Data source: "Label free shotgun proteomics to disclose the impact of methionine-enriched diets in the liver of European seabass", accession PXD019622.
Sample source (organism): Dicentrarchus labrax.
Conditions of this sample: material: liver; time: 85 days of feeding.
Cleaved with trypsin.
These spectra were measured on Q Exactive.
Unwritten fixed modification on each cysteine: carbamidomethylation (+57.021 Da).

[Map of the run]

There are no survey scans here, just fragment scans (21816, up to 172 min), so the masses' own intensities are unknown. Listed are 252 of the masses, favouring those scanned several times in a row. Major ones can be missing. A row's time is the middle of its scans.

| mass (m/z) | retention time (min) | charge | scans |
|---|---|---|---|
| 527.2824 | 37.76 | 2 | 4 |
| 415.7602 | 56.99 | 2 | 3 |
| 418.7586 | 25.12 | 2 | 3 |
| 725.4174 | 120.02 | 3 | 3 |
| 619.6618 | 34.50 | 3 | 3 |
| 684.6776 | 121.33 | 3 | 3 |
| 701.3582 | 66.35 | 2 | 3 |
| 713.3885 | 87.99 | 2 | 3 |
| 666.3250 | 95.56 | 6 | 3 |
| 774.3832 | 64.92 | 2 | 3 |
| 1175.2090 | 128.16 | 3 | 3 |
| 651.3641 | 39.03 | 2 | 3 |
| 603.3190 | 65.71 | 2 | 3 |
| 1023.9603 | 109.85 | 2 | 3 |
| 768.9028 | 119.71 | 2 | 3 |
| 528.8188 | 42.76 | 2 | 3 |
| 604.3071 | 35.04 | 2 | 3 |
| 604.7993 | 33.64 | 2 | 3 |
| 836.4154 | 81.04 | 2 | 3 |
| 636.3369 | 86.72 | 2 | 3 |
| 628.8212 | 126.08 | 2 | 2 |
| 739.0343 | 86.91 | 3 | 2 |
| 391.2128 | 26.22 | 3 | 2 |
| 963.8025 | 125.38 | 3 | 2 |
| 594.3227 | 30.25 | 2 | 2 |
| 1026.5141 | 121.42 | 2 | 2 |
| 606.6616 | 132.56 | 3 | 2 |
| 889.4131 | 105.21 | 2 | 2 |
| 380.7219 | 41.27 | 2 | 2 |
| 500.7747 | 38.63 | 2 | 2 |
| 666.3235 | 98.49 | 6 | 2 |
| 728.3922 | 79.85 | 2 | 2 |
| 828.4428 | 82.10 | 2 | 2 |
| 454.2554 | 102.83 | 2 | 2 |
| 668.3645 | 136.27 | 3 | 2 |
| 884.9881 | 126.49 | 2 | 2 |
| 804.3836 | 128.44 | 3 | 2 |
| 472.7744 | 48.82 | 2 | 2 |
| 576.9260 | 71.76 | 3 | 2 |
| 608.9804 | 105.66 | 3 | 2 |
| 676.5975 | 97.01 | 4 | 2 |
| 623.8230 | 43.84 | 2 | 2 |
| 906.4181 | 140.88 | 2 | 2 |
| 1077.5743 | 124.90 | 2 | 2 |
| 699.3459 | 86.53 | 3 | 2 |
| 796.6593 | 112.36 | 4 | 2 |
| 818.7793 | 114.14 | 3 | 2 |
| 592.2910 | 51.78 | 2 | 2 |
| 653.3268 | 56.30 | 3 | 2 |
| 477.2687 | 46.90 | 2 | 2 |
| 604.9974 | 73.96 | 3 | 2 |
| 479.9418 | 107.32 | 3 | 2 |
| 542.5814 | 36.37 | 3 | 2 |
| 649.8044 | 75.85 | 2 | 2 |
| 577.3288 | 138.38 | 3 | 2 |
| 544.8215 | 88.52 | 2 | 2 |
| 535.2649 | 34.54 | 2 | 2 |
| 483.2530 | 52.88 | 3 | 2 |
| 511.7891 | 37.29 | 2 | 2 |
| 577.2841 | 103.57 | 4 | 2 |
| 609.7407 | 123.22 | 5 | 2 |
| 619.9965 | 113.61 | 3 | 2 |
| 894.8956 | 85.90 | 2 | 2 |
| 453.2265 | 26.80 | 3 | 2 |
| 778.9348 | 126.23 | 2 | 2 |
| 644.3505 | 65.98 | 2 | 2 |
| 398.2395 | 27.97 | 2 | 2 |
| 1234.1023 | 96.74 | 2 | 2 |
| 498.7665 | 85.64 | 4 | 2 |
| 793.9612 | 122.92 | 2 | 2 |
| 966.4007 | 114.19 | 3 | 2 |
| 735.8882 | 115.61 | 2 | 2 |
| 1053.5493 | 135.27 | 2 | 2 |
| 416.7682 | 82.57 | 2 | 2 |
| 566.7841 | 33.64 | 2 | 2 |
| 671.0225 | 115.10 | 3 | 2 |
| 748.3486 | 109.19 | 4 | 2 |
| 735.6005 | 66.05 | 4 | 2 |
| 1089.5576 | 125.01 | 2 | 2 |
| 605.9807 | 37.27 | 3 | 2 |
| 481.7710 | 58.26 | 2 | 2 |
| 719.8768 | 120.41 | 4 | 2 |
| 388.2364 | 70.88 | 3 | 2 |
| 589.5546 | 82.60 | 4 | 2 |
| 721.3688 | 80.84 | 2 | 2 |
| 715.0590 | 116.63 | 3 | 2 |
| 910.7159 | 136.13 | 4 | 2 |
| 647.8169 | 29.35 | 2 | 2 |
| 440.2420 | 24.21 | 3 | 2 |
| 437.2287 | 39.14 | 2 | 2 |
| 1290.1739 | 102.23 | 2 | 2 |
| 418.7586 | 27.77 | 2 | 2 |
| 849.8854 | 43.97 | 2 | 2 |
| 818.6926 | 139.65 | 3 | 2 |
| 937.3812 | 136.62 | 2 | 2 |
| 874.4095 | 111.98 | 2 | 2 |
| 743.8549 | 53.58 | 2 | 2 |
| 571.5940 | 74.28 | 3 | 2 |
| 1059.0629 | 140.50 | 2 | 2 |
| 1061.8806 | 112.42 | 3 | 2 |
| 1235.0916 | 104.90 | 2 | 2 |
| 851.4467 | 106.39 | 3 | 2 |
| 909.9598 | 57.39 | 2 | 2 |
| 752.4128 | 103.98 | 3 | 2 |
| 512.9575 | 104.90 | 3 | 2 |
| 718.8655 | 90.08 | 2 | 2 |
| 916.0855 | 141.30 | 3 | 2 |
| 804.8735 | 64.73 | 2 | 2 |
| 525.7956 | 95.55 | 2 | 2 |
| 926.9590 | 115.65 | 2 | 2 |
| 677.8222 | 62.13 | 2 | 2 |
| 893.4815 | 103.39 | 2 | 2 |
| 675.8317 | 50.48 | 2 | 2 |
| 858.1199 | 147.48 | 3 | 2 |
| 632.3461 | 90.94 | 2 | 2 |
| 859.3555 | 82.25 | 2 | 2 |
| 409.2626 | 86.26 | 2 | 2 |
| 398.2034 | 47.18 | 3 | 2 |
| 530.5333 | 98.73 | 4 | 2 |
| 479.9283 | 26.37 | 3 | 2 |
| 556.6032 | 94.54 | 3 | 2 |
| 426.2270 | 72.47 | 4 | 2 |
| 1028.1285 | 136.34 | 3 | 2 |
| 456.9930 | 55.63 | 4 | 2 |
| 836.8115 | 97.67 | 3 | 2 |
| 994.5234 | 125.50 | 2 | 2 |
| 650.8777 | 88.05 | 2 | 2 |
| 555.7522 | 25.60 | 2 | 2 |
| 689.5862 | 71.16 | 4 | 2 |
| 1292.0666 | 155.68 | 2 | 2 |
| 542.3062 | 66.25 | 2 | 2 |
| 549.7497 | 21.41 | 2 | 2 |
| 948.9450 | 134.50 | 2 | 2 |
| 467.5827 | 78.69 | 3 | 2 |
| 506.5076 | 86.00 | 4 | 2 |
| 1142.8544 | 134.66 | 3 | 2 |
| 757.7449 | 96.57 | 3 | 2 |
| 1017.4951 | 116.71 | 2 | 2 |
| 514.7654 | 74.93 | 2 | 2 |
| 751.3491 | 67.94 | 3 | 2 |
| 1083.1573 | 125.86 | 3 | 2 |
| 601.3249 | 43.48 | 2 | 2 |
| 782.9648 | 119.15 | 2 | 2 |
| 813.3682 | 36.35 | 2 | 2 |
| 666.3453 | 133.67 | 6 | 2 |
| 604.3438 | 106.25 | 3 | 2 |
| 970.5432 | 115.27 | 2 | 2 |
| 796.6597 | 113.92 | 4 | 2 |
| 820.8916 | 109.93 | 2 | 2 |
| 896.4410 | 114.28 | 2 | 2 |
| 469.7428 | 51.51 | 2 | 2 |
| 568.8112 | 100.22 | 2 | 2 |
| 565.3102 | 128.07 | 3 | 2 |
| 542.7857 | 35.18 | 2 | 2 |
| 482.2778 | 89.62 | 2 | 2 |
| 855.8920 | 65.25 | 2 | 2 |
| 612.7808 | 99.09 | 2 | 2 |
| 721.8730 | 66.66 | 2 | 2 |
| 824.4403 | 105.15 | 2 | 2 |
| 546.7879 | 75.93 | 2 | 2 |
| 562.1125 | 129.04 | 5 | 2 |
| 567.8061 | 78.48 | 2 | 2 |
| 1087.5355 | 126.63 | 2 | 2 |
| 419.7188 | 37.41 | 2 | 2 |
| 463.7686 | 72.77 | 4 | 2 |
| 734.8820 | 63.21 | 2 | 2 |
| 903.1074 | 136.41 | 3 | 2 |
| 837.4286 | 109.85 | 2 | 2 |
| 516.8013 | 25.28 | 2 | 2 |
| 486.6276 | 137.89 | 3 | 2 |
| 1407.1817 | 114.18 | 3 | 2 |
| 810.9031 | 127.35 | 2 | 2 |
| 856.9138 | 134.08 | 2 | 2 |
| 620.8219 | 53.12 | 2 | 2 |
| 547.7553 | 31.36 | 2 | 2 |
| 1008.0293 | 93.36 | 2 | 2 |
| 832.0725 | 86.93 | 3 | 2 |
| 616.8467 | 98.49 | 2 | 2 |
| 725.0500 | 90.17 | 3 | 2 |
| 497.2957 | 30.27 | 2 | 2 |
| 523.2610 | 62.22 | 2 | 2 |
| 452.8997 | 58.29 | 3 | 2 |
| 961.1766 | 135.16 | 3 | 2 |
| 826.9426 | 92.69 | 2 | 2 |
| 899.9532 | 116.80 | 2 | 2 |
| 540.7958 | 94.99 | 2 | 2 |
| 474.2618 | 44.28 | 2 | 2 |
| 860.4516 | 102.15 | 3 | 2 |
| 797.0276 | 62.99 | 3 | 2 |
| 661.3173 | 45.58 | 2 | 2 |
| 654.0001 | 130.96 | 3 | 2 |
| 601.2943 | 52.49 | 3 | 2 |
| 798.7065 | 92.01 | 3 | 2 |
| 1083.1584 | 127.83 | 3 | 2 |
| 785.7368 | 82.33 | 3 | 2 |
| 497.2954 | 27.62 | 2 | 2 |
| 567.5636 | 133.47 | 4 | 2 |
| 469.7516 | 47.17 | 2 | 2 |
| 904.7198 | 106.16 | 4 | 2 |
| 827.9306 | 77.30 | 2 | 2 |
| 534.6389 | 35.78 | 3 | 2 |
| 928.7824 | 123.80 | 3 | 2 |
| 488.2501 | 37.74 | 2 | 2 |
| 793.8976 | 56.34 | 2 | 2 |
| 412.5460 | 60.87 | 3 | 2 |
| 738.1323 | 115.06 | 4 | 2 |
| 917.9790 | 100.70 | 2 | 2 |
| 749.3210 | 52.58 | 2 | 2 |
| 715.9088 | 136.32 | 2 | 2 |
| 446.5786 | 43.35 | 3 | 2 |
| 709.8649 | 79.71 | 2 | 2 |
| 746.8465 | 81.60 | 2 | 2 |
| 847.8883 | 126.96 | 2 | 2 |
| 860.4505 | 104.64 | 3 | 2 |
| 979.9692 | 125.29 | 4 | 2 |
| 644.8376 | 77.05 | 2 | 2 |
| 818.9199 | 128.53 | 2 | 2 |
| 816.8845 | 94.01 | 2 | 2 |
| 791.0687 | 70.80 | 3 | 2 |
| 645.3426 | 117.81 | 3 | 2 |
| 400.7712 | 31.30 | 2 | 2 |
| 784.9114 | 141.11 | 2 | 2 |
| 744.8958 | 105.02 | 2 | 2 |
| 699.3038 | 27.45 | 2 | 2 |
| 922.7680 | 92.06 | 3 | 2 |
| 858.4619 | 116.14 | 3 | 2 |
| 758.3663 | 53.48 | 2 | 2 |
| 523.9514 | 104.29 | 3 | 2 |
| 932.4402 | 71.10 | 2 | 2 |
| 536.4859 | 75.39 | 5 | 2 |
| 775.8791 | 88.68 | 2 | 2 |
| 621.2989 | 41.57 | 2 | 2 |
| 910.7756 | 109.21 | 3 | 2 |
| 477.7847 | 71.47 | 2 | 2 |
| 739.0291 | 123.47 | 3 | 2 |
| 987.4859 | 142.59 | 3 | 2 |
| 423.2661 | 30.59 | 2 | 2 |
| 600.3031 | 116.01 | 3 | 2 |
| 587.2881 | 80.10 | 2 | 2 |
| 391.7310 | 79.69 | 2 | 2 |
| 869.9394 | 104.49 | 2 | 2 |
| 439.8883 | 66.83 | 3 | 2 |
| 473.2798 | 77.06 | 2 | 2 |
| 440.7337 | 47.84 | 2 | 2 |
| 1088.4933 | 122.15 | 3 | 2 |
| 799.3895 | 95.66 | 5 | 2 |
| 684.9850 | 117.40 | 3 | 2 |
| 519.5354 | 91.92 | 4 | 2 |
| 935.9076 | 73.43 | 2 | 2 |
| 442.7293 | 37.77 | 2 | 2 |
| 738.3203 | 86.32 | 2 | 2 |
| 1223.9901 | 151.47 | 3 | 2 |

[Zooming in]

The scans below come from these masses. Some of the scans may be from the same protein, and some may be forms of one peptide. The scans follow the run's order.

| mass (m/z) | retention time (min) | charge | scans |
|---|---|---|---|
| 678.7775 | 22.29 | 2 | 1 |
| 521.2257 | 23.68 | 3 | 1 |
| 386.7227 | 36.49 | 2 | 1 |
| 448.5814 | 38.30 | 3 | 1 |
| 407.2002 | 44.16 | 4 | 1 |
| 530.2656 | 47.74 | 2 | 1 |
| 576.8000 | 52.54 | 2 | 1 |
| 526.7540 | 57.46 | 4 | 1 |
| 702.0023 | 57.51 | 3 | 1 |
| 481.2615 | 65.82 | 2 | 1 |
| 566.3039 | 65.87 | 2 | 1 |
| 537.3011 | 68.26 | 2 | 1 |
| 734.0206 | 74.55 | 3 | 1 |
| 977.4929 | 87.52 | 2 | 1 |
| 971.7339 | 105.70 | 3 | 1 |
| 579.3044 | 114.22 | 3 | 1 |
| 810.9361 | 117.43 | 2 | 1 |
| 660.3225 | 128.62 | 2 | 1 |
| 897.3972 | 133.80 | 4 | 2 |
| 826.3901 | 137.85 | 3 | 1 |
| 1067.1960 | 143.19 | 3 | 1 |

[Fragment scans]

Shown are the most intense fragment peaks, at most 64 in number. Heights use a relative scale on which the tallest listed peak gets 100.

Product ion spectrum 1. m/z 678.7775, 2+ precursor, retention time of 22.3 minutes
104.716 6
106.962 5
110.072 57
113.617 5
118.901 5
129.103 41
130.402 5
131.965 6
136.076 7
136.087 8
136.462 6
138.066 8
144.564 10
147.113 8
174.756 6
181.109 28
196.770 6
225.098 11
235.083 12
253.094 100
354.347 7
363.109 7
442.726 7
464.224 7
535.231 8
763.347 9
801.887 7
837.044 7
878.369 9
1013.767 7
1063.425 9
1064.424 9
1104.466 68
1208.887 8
Proposed sequence: HDPEDVEEACR (90%)
Ion assignments: 535.231 is y4+ | 763.347 is y6+ | 878.369 is y7+ | 1104.466 is y9+ | 253.094 is b2+ | 235.083 is b2-H2O+ | 225.098 is a2+ | 110.072 is imm H

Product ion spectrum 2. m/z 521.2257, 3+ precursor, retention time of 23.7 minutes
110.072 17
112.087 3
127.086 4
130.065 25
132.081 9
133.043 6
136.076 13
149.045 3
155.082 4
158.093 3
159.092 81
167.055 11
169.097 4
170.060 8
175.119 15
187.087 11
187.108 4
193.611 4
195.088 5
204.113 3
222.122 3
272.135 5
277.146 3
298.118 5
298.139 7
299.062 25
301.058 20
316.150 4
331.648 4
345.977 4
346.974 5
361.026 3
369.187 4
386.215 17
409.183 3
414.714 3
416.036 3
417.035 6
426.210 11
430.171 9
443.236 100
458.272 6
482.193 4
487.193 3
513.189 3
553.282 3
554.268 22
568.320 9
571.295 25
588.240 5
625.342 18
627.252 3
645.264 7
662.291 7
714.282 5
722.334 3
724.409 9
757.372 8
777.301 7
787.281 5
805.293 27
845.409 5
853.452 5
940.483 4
Proposed sequence: YEHGTGCWQGPNR (99%)
Ion assignments: 175.119 is y1+ | 386.215 is y3+ | 193.611 is y3++ | 443.236 is y4+ | 222.122 is y4++ | 571.295 is y5+ | 757.372 is y6+ | 430.171 is b3+ | 487.193 is b4+ | 588.240 is b5+ | 645.264 is b6+ | 805.293 is b7+ | 158.093 is y1-NH3+ | 272.135 is y2-NH3+ | 369.187 is y3-NH3+ | 426.210 is y4-NH3+ | 554.268 is y5-NH3+ | 627.252 is b6-H2O+ | 787.281 is b7-H2O+ | 777.301 is a7+ | 127.086 is int. GP-CO | 155.082 is int. GP | 195.088 is int. HG | 110.072 is imm H | 112.087 is imm R-NH3 | 133.043 is imm C(cam) | 136.076 is imm Y | 159.092 is imm W

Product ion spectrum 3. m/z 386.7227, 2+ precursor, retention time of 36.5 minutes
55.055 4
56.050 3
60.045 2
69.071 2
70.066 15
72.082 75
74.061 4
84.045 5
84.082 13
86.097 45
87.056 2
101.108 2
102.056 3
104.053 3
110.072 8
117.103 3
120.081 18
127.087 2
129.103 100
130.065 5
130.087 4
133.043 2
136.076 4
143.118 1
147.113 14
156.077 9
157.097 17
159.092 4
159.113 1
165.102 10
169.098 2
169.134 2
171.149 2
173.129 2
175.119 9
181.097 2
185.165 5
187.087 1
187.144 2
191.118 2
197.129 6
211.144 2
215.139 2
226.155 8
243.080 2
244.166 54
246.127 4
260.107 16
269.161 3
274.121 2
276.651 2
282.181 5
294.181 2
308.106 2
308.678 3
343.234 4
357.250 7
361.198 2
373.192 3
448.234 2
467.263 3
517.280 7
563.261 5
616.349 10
Proposed sequence: GVVCIPK (99%)
Ion assignments: 147.113 is y1+ | 244.166 is y2+ | 357.250 is y3+ | 517.280 is y4+ | 616.349 is y5+ | 308.678 is y5++ | 157.097 is b2+ | 130.087 is y1-NH3+ | 226.155 is y2-H2O+ | 129.103 is a2+ | 211.144 is int. IP | 246.127 is int. CI-CO | 260.107 is int. VC | 274.121 is int. CI | 373.192 is int. VCI | 70.066 is imm P | 72.082 is imm V | 84.082 is imm K-NH3 | 86.097 is imm L/I | 101.108 is imm K | 133.043 is imm C(cam)

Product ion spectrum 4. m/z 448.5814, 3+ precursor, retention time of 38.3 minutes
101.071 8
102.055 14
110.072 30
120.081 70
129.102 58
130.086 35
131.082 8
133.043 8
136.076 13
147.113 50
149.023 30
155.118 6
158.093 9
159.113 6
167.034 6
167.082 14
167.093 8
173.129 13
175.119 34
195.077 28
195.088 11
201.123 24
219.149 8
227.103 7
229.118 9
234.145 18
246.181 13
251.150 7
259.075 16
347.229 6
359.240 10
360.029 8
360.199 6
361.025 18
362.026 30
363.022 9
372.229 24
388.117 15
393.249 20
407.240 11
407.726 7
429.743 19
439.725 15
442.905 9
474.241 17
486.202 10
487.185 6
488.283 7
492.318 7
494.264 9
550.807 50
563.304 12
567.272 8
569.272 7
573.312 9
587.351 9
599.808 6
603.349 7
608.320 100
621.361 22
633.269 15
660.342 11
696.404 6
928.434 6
Proposed sequence: KDLEDRVEALR (99%)
Ion assignments: 175.119 is y1+ | 359.240 is y3+ | 488.283 is y4+ | 587.351 is y5+ | 372.229 is y6++ | 429.743 is y7++ | 494.264 is y8++ | 550.807 is y9++ | 608.320 is y10++ | 158.093 is y1-NH3+ | 599.808 is y10-NH3++ | 227.103 is b2-NH3+ | 442.905 is precursor-NH3+++ | 102.055 is imm E

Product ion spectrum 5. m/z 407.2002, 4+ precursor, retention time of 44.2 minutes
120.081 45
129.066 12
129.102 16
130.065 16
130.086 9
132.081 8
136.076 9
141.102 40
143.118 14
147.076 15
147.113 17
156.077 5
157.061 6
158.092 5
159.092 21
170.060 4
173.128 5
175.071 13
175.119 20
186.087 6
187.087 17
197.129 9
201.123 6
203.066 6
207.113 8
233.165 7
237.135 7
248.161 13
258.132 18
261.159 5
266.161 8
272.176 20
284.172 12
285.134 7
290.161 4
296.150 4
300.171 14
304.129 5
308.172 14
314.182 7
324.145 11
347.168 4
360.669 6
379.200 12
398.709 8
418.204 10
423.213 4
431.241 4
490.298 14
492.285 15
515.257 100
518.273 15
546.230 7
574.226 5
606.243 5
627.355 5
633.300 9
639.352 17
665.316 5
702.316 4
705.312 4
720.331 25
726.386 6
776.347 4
Proposed sequence: AVHWNGQISDSFHK (99%)
Ion assignments: 147.113 is y1+ | 284.172 is y2+ | 431.241 is y3+ | 518.273 is y4+ | 633.300 is y5+ | 720.331 is y6+ | 360.669 is y6++ | 308.172 is b3+ | 665.316 is b6+ | 129.102 is y1-H2O+ | 130.086 is y1-NH3+ | 266.161 is y2-H2O+ | 702.316 is y6-H2O+ | 290.161 is b3-H2O+ | 776.347 is b7-NH3+ | 143.118 is a2+ | 423.213 is int. VHW | 120.081 is imm F | 159.092 is imm W

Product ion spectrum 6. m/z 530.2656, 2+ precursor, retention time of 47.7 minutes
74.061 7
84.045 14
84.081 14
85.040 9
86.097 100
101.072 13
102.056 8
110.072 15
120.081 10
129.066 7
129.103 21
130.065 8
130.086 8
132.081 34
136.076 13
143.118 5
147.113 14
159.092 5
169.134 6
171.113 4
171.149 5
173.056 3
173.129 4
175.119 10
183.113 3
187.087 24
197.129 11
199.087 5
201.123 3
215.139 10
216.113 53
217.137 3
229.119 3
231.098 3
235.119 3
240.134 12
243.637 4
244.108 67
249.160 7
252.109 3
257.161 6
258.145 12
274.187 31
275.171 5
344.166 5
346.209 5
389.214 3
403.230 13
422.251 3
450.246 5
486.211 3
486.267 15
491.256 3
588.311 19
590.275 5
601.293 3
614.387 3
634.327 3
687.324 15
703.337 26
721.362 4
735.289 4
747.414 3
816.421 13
Proposed sequence: GWLDGQGAQK (99%)
Ion assignments: 147.113 is y1+ | 275.171 is y2+ | 346.209 is y3+ | 403.230 is y4+ | 588.311 is y6+ | 703.337 is y7+ | 816.421 is y8+ | 244.108 is b2+ | 129.103 is y1-H2O+ | 130.086 is y1-NH3+ | 257.161 is y2-H2O+ | 258.145 is y2-NH3+ | 216.113 is a2+ | 129.066 is int. GA | 173.056 is int. DG | 201.123 is int. LD-CO | 229.119 is int. LD | 84.045 is imm Q-NH3 | 84.081 is imm K-NH3 | 86.097 is imm L/I | 101.072 is imm Q | 159.092 is imm W
Likely co-fragmented peptide: VVNHPSLLQDPDVR (3+), giving 175.119 is y1+ | 274.187 is y2+ | 389.214 is y3+ | 450.246 is b4+ | 486.267 is y4+ | 601.293 is y5+ | 634.327 is b6+ | 747.414 is b7+

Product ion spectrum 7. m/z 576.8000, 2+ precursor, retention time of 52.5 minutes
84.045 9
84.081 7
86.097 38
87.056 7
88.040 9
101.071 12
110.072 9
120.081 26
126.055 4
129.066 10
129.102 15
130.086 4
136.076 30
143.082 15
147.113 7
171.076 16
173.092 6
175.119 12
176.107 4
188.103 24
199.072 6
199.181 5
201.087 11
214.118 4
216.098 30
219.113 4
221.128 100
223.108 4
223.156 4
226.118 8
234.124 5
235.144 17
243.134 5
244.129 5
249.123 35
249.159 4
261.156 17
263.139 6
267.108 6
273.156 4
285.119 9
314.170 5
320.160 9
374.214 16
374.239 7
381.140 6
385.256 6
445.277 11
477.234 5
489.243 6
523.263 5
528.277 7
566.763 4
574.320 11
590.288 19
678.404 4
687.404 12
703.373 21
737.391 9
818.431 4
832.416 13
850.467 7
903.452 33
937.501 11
Proposed sequence: NTSYLEAINK (99%)
Ion assignments: 147.113 is y1+ | 261.156 is y2+ | 374.239 is y3+ | 445.277 is y4+ | 574.320 is y5+ | 687.404 is y6+ | 850.467 is y7+ | 937.501 is y8+ | 216.098 is b2+ | 129.102 is y1-H2O+ | 130.086 is y1-NH3+ | 244.129 is y2-NH3+ | 199.072 is b2-NH3+ | 285.119 is b3-H2O+ | 87.056 is a1+ | 188.103 is a2+ | 314.170 is int. LEA | 477.234 is int. YLEA | 84.045 is imm E-H2O | 84.081 is imm K-NH3 | 86.097 is imm L/I | 136.076 is imm Y

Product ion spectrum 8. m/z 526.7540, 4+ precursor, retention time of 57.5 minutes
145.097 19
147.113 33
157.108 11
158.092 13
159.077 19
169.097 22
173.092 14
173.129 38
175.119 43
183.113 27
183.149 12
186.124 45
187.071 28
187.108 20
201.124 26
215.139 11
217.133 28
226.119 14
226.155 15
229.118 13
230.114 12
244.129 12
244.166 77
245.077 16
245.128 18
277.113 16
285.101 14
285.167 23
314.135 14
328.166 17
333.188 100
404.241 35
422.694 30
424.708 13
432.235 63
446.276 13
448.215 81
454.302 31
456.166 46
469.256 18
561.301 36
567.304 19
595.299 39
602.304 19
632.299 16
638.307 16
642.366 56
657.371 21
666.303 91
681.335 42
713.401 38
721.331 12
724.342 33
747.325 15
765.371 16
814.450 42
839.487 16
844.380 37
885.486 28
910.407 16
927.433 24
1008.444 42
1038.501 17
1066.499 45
Proposed sequence: RQFYEEGKPFTCLDGTR (99%)
Ion assignments: 175.119 is y1+ | 333.188 is y3+ | 448.215 is y4+ | 561.301 is y5+ | 721.331 is y6+ | 1066.499 is y9+ | 285.167 is b2+ | 432.235 is b3+ | 595.299 is b4+ | 724.342 is b5+ | 910.407 is b7+ | 1038.501 is b8+ | 157.108 is y1-H2O+ | 158.092 is y1-NH3+ | 404.241 is a3+ | 567.304 is a4+

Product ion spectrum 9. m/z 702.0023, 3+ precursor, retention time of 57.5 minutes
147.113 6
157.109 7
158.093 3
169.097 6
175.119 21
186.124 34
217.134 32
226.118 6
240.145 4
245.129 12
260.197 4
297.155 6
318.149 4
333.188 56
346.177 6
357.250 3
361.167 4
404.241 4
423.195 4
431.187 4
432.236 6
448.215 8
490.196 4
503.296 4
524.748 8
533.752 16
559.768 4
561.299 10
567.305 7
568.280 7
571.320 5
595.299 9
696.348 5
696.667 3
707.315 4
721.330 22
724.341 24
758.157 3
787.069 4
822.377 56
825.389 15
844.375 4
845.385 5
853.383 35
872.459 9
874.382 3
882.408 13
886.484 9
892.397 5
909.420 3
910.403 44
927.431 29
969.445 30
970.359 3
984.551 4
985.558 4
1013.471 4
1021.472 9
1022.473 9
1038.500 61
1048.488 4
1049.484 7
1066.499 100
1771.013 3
The same neutral mass as scan 8, in a different charge state and at about the same time. The peaks in common include that scan's b7+, b8+, y1+, y3+, y4+, y5+, y6+ and y9+.
Proposed sequence: RQFYEEGKPFTCLDGTR (99%)
Ion assignments: 175.119 is y1+ | 333.188 is y3+ | 448.215 is y4+ | 561.299 is y5+ | 721.330 is y6+ | 361.167 is y6++ | 822.377 is y7+ | 969.445 is y8+ | 1066.499 is y9+ | 533.752 is y9++ | 432.236 is b3+ | 595.299 is b4+ | 724.341 is b5+ | 853.383 is b6+ | 910.403 is b7+ | 1038.500 is b8+ | 568.280 is b9++ | 157.109 is y1-H2O+ | 158.093 is y1-NH3+ | 431.187 is y4-NH3+ | 1048.488 is y9-H2O+ | 524.748 is y9-H2O++ | 707.315 is b5-NH3+ | 892.397 is b7-H2O+ | 1021.472 is b8-NH3+ | 559.768 is b9-NH3++ | 404.241 is a3+ | 567.305 is a4+ | 696.348 is a5+ | 825.389 is a6+ | 882.408 is a7+ | 186.124 is int. GK | 217.134 is int. PF-CO | 245.129 is int. PF | 346.177 is int. PFT | 490.196 is int. TCLD | 1022.473 is b8-NH3+ iso1

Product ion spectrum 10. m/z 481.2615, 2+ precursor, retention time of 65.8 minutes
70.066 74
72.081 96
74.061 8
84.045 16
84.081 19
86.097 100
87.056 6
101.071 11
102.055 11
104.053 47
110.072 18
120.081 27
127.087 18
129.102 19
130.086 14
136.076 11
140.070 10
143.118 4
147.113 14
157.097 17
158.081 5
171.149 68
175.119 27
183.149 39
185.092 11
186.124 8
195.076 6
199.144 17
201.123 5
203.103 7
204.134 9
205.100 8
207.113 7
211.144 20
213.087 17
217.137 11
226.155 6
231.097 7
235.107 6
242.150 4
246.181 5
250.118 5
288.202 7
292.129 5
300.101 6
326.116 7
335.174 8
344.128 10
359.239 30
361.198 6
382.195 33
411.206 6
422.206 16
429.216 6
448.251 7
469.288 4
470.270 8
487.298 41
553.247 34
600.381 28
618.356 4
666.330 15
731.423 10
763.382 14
Proposed sequence: VVPLMSMGK (90%)
Ion assignments: 147.113 is y1+ | 204.134 is y2+ | 335.174 is y3+ | 422.206 is y4+ | 553.247 is y5+ | 666.330 is y6+ | 763.382 is y7+ | 382.195 is y7++ | 199.144 is b2+ | 129.102 is y1-H2O+ | 130.086 is y1-NH3+ | 186.124 is y2-H2O+ | 171.149 is a2+ | 183.149 is int. PL-CO | 211.144 is int. PL | 429.216 is int. PLMS | 70.066 is imm P | 72.081 is imm V | 84.081 is imm K-NH3 | 86.097 is imm L/I | 104.053 is imm M

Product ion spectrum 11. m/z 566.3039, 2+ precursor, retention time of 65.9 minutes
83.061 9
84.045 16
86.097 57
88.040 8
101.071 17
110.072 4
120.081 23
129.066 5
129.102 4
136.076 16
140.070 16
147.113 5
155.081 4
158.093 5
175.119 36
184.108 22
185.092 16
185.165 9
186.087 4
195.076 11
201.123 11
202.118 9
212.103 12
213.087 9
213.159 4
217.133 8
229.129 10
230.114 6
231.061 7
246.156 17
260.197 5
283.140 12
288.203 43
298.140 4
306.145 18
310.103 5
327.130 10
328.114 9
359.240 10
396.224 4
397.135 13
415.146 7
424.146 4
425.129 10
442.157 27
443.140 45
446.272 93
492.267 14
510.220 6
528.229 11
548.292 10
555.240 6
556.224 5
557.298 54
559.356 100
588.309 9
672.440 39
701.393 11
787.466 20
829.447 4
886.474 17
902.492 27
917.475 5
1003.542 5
Proposed sequence: QTDDIISIAR (99%)
Ion assignments: 175.119 is y1+ | 246.156 is y2+ | 359.240 is y3+ | 446.272 is y4+ | 559.356 is y5+ | 672.440 is y6+ | 787.466 is y7+ | 902.492 is y8+ | 1003.542 is y9+ | 230.114 is b2+ | 158.093 is y1-NH3+ | 229.129 is y2-NH3+ | 212.103 is b2-H2O+ | 213.087 is b2-NH3+ | 327.130 is b3-H2O+ | 328.114 is b3-NH3+ | 442.157 is b4-H2O+ | 443.140 is b4-NH3+ | 555.240 is b5-H2O+ | 556.224 is b5-NH3+ | 101.071 is a1+ | 202.118 is a2+ | 557.298 is precursor-H2O++ | 201.123 is int. IS | 231.061 is int. DD | 84.045 is imm Q-NH3 | 86.097 is imm L/I | 88.040 is imm D

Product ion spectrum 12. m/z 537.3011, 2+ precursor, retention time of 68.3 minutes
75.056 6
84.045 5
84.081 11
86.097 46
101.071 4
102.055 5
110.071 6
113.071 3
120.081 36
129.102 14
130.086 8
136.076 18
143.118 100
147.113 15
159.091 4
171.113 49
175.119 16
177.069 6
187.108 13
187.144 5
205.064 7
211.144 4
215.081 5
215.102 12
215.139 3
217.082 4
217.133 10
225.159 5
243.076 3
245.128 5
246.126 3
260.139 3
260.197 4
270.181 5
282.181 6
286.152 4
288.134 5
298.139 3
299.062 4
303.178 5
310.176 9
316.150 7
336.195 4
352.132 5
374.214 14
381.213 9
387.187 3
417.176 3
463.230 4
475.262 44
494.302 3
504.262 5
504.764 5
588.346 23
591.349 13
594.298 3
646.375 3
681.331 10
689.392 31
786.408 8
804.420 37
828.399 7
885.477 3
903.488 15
Proposed sequence: GIVDTLTAQR (99%)
Ion assignments: 175.119 is y1+ | 303.178 is y2+ | 374.214 is y3+ | 475.262 is y4+ | 588.346 is y5+ | 689.392 is y6+ | 804.420 is y7+ | 903.488 is y8+ | 171.113 is b2+ | 270.181 is b3+ | 286.152 is y2-NH3+ | 336.195 is y6-H2O++ | 786.408 is y7-H2O+ | 885.477 is y8-H2O+ | 143.118 is a2+ | 187.108 is int. VD-CO | 187.144 is int. TL-CO | 215.102 is int. VD | 215.139 is int. TL | 217.082 is int. DT | 298.139 is int. VDT-H2O | 316.150 is int. VDT | 84.045 is imm Q-NH3 | 86.097 is imm L/I | 101.071 is imm Q

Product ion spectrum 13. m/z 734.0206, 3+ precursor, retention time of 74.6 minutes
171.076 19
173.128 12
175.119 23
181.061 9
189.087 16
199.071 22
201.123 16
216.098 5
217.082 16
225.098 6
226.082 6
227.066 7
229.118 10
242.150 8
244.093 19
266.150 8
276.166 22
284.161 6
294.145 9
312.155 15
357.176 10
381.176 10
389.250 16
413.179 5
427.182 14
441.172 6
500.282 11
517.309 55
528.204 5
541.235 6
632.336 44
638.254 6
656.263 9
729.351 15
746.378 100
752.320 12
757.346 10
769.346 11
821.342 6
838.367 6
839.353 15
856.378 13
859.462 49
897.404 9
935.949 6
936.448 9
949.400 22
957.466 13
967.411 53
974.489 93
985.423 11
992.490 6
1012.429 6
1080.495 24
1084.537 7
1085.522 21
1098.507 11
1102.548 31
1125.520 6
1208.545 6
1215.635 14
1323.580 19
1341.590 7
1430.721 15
Proposed sequence: ESLDSTHSQLQDLNDQLTR (99%)
Ion assignments: 175.119 is y1+ | 276.166 is y2+ | 389.250 is y3+ | 517.309 is y4+ | 632.336 is y5+ | 746.378 is y6+ | 859.462 is y7+ | 974.489 is y8+ | 1102.548 is y9+ | 1215.635 is y10+ | 1430.721 is y12+ | 935.949 is y16++ | 992.490 is y17++ | 217.082 is b2+ | 985.423 is b9+ | 1098.507 is b10+ | 1341.590 is b12+ | 500.282 is y4-NH3+ | 729.351 is y6-NH3+ | 957.466 is y8-NH3+ | 1084.537 is y9-H2O+ | 1085.522 is y9-NH3+ | 199.071 is b2-H2O+ | 312.155 is b3-H2O+ | 427.182 is b4-H2O+ | 752.320 is b7-H2O+ | 839.353 is b8-H2O+ | 967.411 is b9-H2O+ | 1080.495 is b10-H2O+ | 1208.545 is b11-H2O+ | 1323.580 is b12-H2O+ | 897.404 is b16-H2O++ | 189.087 is a2+ | 173.128 is int. SL-CO | 201.123 is int. SL | 216.098 is int. SQ | 225.098 is int. HS | 229.118 is int. LD | 242.150 is int. QL | 244.093 is int. QD | 357.176 is int. LQD | 413.179 is int. STHS | 441.172 is int. DSTH | 936.448 is y16++ iso1

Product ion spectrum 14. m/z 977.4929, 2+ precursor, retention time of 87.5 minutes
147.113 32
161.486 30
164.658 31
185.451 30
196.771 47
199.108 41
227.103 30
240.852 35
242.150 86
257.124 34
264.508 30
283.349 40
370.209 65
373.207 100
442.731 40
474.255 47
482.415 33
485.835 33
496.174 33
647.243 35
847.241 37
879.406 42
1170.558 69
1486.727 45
Proposed sequence: LQQVDSLYKEFETPEK (90%)
Ion assignments: 147.113 is y1+ | 373.207 is y3+ | 474.255 is y4+ | 879.406 is y7+ | 1170.558 is y9+ | 242.150 is b2+ | 370.209 is b3+ | 199.108 is int. TP | 227.103 is int. PE | 257.124 is int. QQ

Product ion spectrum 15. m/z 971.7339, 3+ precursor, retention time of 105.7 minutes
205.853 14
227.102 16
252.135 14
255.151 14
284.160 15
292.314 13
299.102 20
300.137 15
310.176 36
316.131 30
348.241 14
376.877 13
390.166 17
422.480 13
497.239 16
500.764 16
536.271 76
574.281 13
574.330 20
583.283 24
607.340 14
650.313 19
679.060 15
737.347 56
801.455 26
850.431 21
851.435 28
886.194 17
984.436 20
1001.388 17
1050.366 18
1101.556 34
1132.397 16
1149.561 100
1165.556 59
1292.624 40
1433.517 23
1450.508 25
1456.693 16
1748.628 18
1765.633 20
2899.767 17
Proposed sequence: KPDDWDEDMDGEWEPAM(ox)ISNPEYK (90%)
Ion assignments: 310.176 is y2+ | 536.271 is y4+ | 650.313 is y5+ | 737.347 is y6+ | 850.431 is y7+ | 1165.556 is y10+ | 583.283 is y10++ | 1001.388 is b8+ | 1433.517 is b12+ | 1748.628 is b14+ | 1101.556 is y10-CH4SO+ | 574.281 is y10-H2O++ | 316.131 is int. PAM(ox) | 390.166 is int. PEY

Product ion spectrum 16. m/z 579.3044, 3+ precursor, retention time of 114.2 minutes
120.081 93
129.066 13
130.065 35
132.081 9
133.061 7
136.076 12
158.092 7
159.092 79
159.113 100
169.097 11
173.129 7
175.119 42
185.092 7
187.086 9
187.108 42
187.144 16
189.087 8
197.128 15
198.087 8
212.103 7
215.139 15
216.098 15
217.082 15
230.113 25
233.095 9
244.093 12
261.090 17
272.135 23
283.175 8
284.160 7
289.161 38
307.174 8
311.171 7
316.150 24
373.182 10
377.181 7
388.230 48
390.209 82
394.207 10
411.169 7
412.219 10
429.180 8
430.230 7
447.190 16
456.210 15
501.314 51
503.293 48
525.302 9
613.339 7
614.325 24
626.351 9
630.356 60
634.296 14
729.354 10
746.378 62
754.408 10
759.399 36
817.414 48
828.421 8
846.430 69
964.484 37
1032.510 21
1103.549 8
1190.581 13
Proposed sequence: AGSLTLTQFADQITNR (99%)
Ion assignments: 175.119 is y1+ | 289.161 is y2+ | 390.209 is y3+ | 503.293 is y4+ | 746.378 is y6+ | 817.414 is y7+ | 964.484 is y8+ | 129.066 is b2+ | 216.098 is b3+ | 430.230 is b5+ | 158.092 is y1-NH3+ | 272.135 is y2-NH3+ | 373.182 is y3-NH3+ | 613.339 is y5-H2O+ | 614.325 is y5-NH3+ | 307.174 is y5-H2O++ | 729.354 is y6-NH3+ | 198.087 is b3-H2O+ | 311.171 is b4-H2O+ | 412.219 is b5-H2O+ | 525.302 is b6-H2O+ | 626.351 is b7-H2O+ | 754.408 is b8-H2O+ | 187.144 is int. LT-CO | 197.128 is int. LT-H2O | 212.103 is int. TQ-H2O | 215.139 is int. LT | 230.113 is int. TQ | 244.093 is int. DQ | 377.181 is int. TQF | 120.081 is imm F

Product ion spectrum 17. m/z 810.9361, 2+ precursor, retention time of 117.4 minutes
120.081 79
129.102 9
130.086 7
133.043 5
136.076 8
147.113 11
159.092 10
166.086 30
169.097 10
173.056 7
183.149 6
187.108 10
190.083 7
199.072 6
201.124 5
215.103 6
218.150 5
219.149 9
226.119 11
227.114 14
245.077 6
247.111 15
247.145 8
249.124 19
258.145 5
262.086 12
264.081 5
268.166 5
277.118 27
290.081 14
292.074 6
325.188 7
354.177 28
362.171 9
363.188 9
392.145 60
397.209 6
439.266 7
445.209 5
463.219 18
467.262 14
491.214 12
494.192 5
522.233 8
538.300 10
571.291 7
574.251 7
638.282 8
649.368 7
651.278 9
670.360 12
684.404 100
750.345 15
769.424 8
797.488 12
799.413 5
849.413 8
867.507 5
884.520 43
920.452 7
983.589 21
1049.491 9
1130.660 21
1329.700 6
Proposed sequence: FEDVFVSIPQQIAK (99%)
Ion assignments: 147.113 is y1+ | 218.150 is y2+ | 684.404 is y6+ | 797.488 is y7+ | 884.520 is y8+ | 983.589 is y9+ | 1130.660 is y10+ | 277.118 is b2+ | 392.145 is b3+ | 491.214 is b4+ | 638.282 is b5+ | 129.102 is y1-H2O+ | 130.086 is y1-NH3+ | 201.124 is y2-NH3+ | 249.124 is a2+ | 463.219 is a4+ | 169.097 is int. VS-H2O | 187.108 is int. VS | 215.103 is int. DV | 219.149 is int. VF-CO | 226.119 is int. PQ | 245.077 is int. ED | 247.145 is int. VF | 354.177 is int. PQQ | 362.171 is int. DVF | 467.262 is int. IPQQ | 538.300 is int. PQQIA | 120.081 is imm F

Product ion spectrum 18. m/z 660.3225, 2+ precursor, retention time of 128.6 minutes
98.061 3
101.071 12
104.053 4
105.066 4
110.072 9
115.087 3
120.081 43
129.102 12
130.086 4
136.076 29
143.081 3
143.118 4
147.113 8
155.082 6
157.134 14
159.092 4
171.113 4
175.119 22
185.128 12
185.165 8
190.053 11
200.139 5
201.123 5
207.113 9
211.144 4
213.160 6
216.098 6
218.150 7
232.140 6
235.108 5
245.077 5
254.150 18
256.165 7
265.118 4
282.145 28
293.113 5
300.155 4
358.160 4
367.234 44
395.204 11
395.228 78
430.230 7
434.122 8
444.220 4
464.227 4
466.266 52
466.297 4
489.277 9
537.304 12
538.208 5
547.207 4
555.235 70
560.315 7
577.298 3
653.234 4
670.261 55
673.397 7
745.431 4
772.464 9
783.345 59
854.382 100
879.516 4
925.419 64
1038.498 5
Proposed sequence: (pyro)-QAVLAALDCGYR (99%)
Ion assignments: 175.119 is y1+ | 395.204 is y3+ | 555.235 is y4+ | 670.261 is y5+ | 783.345 is y6+ | 854.382 is y7+ | 925.419 is y8+ | 1038.498 is y9+ | 282.145 is b3+ | 395.228 is b4+ | 466.266 is b5+ | 537.304 is b6+ | 538.208 is y4-NH3+ | 653.234 is y5-NH3+ | 265.118 is b3-NH3+ | 155.082 is a2+ | 254.150 is a3+ | 367.234 is a4+ | 115.087 is int. AA-CO | 143.081 is int. AA | 143.118 is int. AV-CO | 157.134 is int. LA-CO | 171.113 is int. AV | 185.128 is int. LA | 185.165 is int. VL-CO | 213.160 is int. VL | 256.165 is int. LAA | 300.155 is int. ALD | 101.071 is imm Q | 136.076 is imm Y

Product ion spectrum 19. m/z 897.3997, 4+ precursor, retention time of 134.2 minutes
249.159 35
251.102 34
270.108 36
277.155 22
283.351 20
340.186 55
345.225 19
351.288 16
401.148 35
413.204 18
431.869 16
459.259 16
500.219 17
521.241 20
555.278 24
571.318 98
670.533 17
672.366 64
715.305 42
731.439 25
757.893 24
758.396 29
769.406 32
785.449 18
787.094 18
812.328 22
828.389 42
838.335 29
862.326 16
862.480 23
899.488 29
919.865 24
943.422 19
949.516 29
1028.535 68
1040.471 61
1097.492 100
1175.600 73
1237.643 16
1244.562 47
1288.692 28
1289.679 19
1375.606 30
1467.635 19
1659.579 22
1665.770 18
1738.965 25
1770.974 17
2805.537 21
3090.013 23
Proposed sequence: IFPSDLDQSNMHGDSQYYIMFGPDICGYSTK (90%)
Ion assignments: 555.278 is y5+ | 715.305 is y6+ | 828.389 is y7+ | 943.422 is y8+ | 1040.471 is y9+ | 1097.492 is y10+ | 1244.562 is y11+ | 1375.606 is y12+ | 270.108 is int. GPD | 413.204 is int. PSDL
Likely co-fragmented peptide: DYPELFENLTPEAVR (2+), giving 345.225 is y3+ | 571.318 is y5+ | 672.366 is y6+ | 785.449 is y7+ | 899.488 is y8+ | 1028.535 is y9+ | 1175.600 is y10+ | 1288.692 is y11+

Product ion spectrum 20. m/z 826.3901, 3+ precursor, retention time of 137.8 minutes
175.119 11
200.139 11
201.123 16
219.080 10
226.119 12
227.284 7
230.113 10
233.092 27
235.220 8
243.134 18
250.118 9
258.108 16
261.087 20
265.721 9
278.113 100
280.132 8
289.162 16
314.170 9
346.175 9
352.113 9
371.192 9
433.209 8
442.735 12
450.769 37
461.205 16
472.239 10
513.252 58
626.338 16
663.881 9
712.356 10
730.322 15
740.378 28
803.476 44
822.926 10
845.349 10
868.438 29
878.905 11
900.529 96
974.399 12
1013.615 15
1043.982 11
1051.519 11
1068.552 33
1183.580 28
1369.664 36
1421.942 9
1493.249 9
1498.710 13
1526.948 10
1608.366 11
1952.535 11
Proposed sequence: YNLSMLEQEWDSLQNISHNR (99%)
Ion assignments: 175.119 is y1+ | 289.162 is y2+ | 513.252 is y4+ | 626.338 is y5+ | 740.378 is y6+ | 868.438 is y7+ | 1068.552 is y9+ | 1183.580 is y10+ | 1369.664 is y11+ | 1498.710 is y12+ | 1043.982 is y17++ | 278.113 is b2+ | 1051.519 is y9-NH3+ | 261.087 is b2-NH3+ | 461.205 is b4-NH3+ | 250.118 is a2+ | 201.123 is int. LS | 219.080 is int. SM | 230.113 is int. EQ-CO | 243.134 is int. LE | 258.108 is int. EQ | 371.192 is int. LEQ

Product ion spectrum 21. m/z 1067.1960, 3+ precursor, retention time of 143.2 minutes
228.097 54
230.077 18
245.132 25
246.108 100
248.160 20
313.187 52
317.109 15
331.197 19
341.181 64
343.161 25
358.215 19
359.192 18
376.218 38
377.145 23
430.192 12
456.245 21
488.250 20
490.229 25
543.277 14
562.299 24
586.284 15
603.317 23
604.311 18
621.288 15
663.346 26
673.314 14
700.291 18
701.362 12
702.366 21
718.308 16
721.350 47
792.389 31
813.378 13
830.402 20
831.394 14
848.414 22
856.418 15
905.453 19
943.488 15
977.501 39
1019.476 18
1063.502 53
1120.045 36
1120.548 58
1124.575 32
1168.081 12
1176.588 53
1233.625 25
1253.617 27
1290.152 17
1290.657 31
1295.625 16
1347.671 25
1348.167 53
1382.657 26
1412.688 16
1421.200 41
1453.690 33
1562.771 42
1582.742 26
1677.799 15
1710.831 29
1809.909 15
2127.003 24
Proposed sequence: SGTIFDNLLISNDVKEAEEFGKETWGATK (99%)
Ion assignments: 248.160 is y2+ | 376.218 is y4+ | 562.299 is y5+ | 663.346 is y6+ | 792.389 is y7+ | 977.501 is y9+ | 1124.575 is y10+ | 1253.617 is y11+ | 1382.657 is y12+ | 1453.690 is y13+ | 1582.742 is y14+ | 1710.831 is y15+ | 1809.909 is y16+ | 905.453 is y16++ | 1063.502 is y19++ | 1120.045 is y20++ | 1176.588 is y21++ | 1290.152 is y23++ | 1347.671 is y24++ | 1421.200 is y25++ | 246.108 is b3+ | 359.192 is b4+ | 621.288 is b6+ | 848.414 is b8+ | 1412.688 is b25++ | 1168.081 is y21-NH3++ | 228.097 is b3-H2O+ | 341.181 is b4-H2O+ | 488.250 is b5-H2O+ | 718.308 is b7-NH3+ | 830.402 is b8-H2O+ | 831.394 is b8-NH3+ | 943.488 is b9-H2O+ | 331.197 is a4+ | 230.077 is int. DN | 317.109 is int. SND | 343.161 is int. DNL | 377.145 is int. FDN | 430.192 is int. ISND | 456.245 is int. DNLL | 490.229 is int. IFDN | 1120.548 is y20++ iso1 | 1290.657 is y23++ iso1 | 1348.167 is y24++ iso1

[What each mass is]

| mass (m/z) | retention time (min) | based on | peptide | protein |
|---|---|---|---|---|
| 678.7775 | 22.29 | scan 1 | HDPEDVEEACR | akr1a1a |
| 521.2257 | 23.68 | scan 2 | YEHGTGCWQGPNR | prkcsh |
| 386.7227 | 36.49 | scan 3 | GVVCIPK | akr1a1a |
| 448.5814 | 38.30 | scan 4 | KDLEDRVEALR | prkcsh |
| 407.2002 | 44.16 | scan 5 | AVHWNGQISDSFHK | Desmoplakin a (A0A8C4HWH1) |
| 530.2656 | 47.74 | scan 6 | GWLDGQGAQK | Desmoplakin a (A0A8C4HWH1) |
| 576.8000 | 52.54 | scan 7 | NTSYLEAINK | Desmoplakin a (A0A8C4HWH1) |
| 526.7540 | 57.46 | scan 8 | RQFYEEGKPFTCLDGTR | prkcsh |
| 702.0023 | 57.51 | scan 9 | RQFYEEGKPFTCLDGTR | prkcsh |
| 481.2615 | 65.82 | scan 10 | VVPLMSMGK | ndufa9a |
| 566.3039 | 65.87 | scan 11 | QTDDIISIAR | akr1a1a |
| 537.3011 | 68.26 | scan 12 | GIVDTLTAQR | Desmoplakin a (A0A8C4HWH1) |
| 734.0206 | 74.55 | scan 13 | ESLDSTHSQLQDLNDQLTR | Desmoplakin a (A0A8C4HWH1) |
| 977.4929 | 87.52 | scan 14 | LQQVDSLYKEFETPEK | nop58 |
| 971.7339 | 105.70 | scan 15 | KPDDWDEDMDGEWEPAM(ox)ISNPEYK | CALR |
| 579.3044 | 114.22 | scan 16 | AGSLTLTQFADQITNR | Desmoplakin a (A0A8C4HWH1) |
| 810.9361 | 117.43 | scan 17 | FEDVFVSIPQQIAK | ndufa9a |
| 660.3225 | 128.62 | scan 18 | (pyro)-QAVLAALDCGYR | akr1a1a |
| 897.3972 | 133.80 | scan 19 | IFPSDLDQSNMHGDSQYYIMFGPDICGYSTK | CALR |
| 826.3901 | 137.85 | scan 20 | YNLSMLEQEWDSLQNISHNR | Desmoplakin a (A0A8C4HWH1) |
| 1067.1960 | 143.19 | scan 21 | SGTIFDNLLISNDVKEAEEFGKETWGATK | CALR |

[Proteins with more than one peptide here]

- Scans 1, 3, 11 and 18: 4 peptides of alcohol dehydrogenase (NADP(+)) (akr1a1a, A0A8P4KB92). These scans cover residues 34-45, 89-99, 171-180 and 260-266 of its 328 residues.
- Scans 2, 4, 8 and 9: 3 peptides of Glucosidase 2 subunit beta (prkcsh, A0A8P4GI38). These scans cover residues 45-61, 184-194 and 482-494 of its 545 residues.
- Scans 5, 6, 7, 12, 13, 16 and 20: 7 peptides of Desmoplakin a (LOC127373778, A0A8C4HWH1). These scans cover residues 246-265, 844-857, 1104-1122, 1367-1376, 2397-2412, 2488-2497 and 2602-2611 of its 2716 residues.
- Scans 10 and 17: 2 peptides of NADH dehydrogenase [ubiquinone] 1 alpha subcomplex subunit 9, mitochondrial (ndufa9a, A0A8C4H288). These scans cover residues 146-159 and 231-239 of its 383 residues.
- Scans 15, 19 and 21: 3 peptides of Calreticulin (CALR, M9QRZ6). These scans cover residues 113-143, 250-273 and 324-352 of its 426 residues.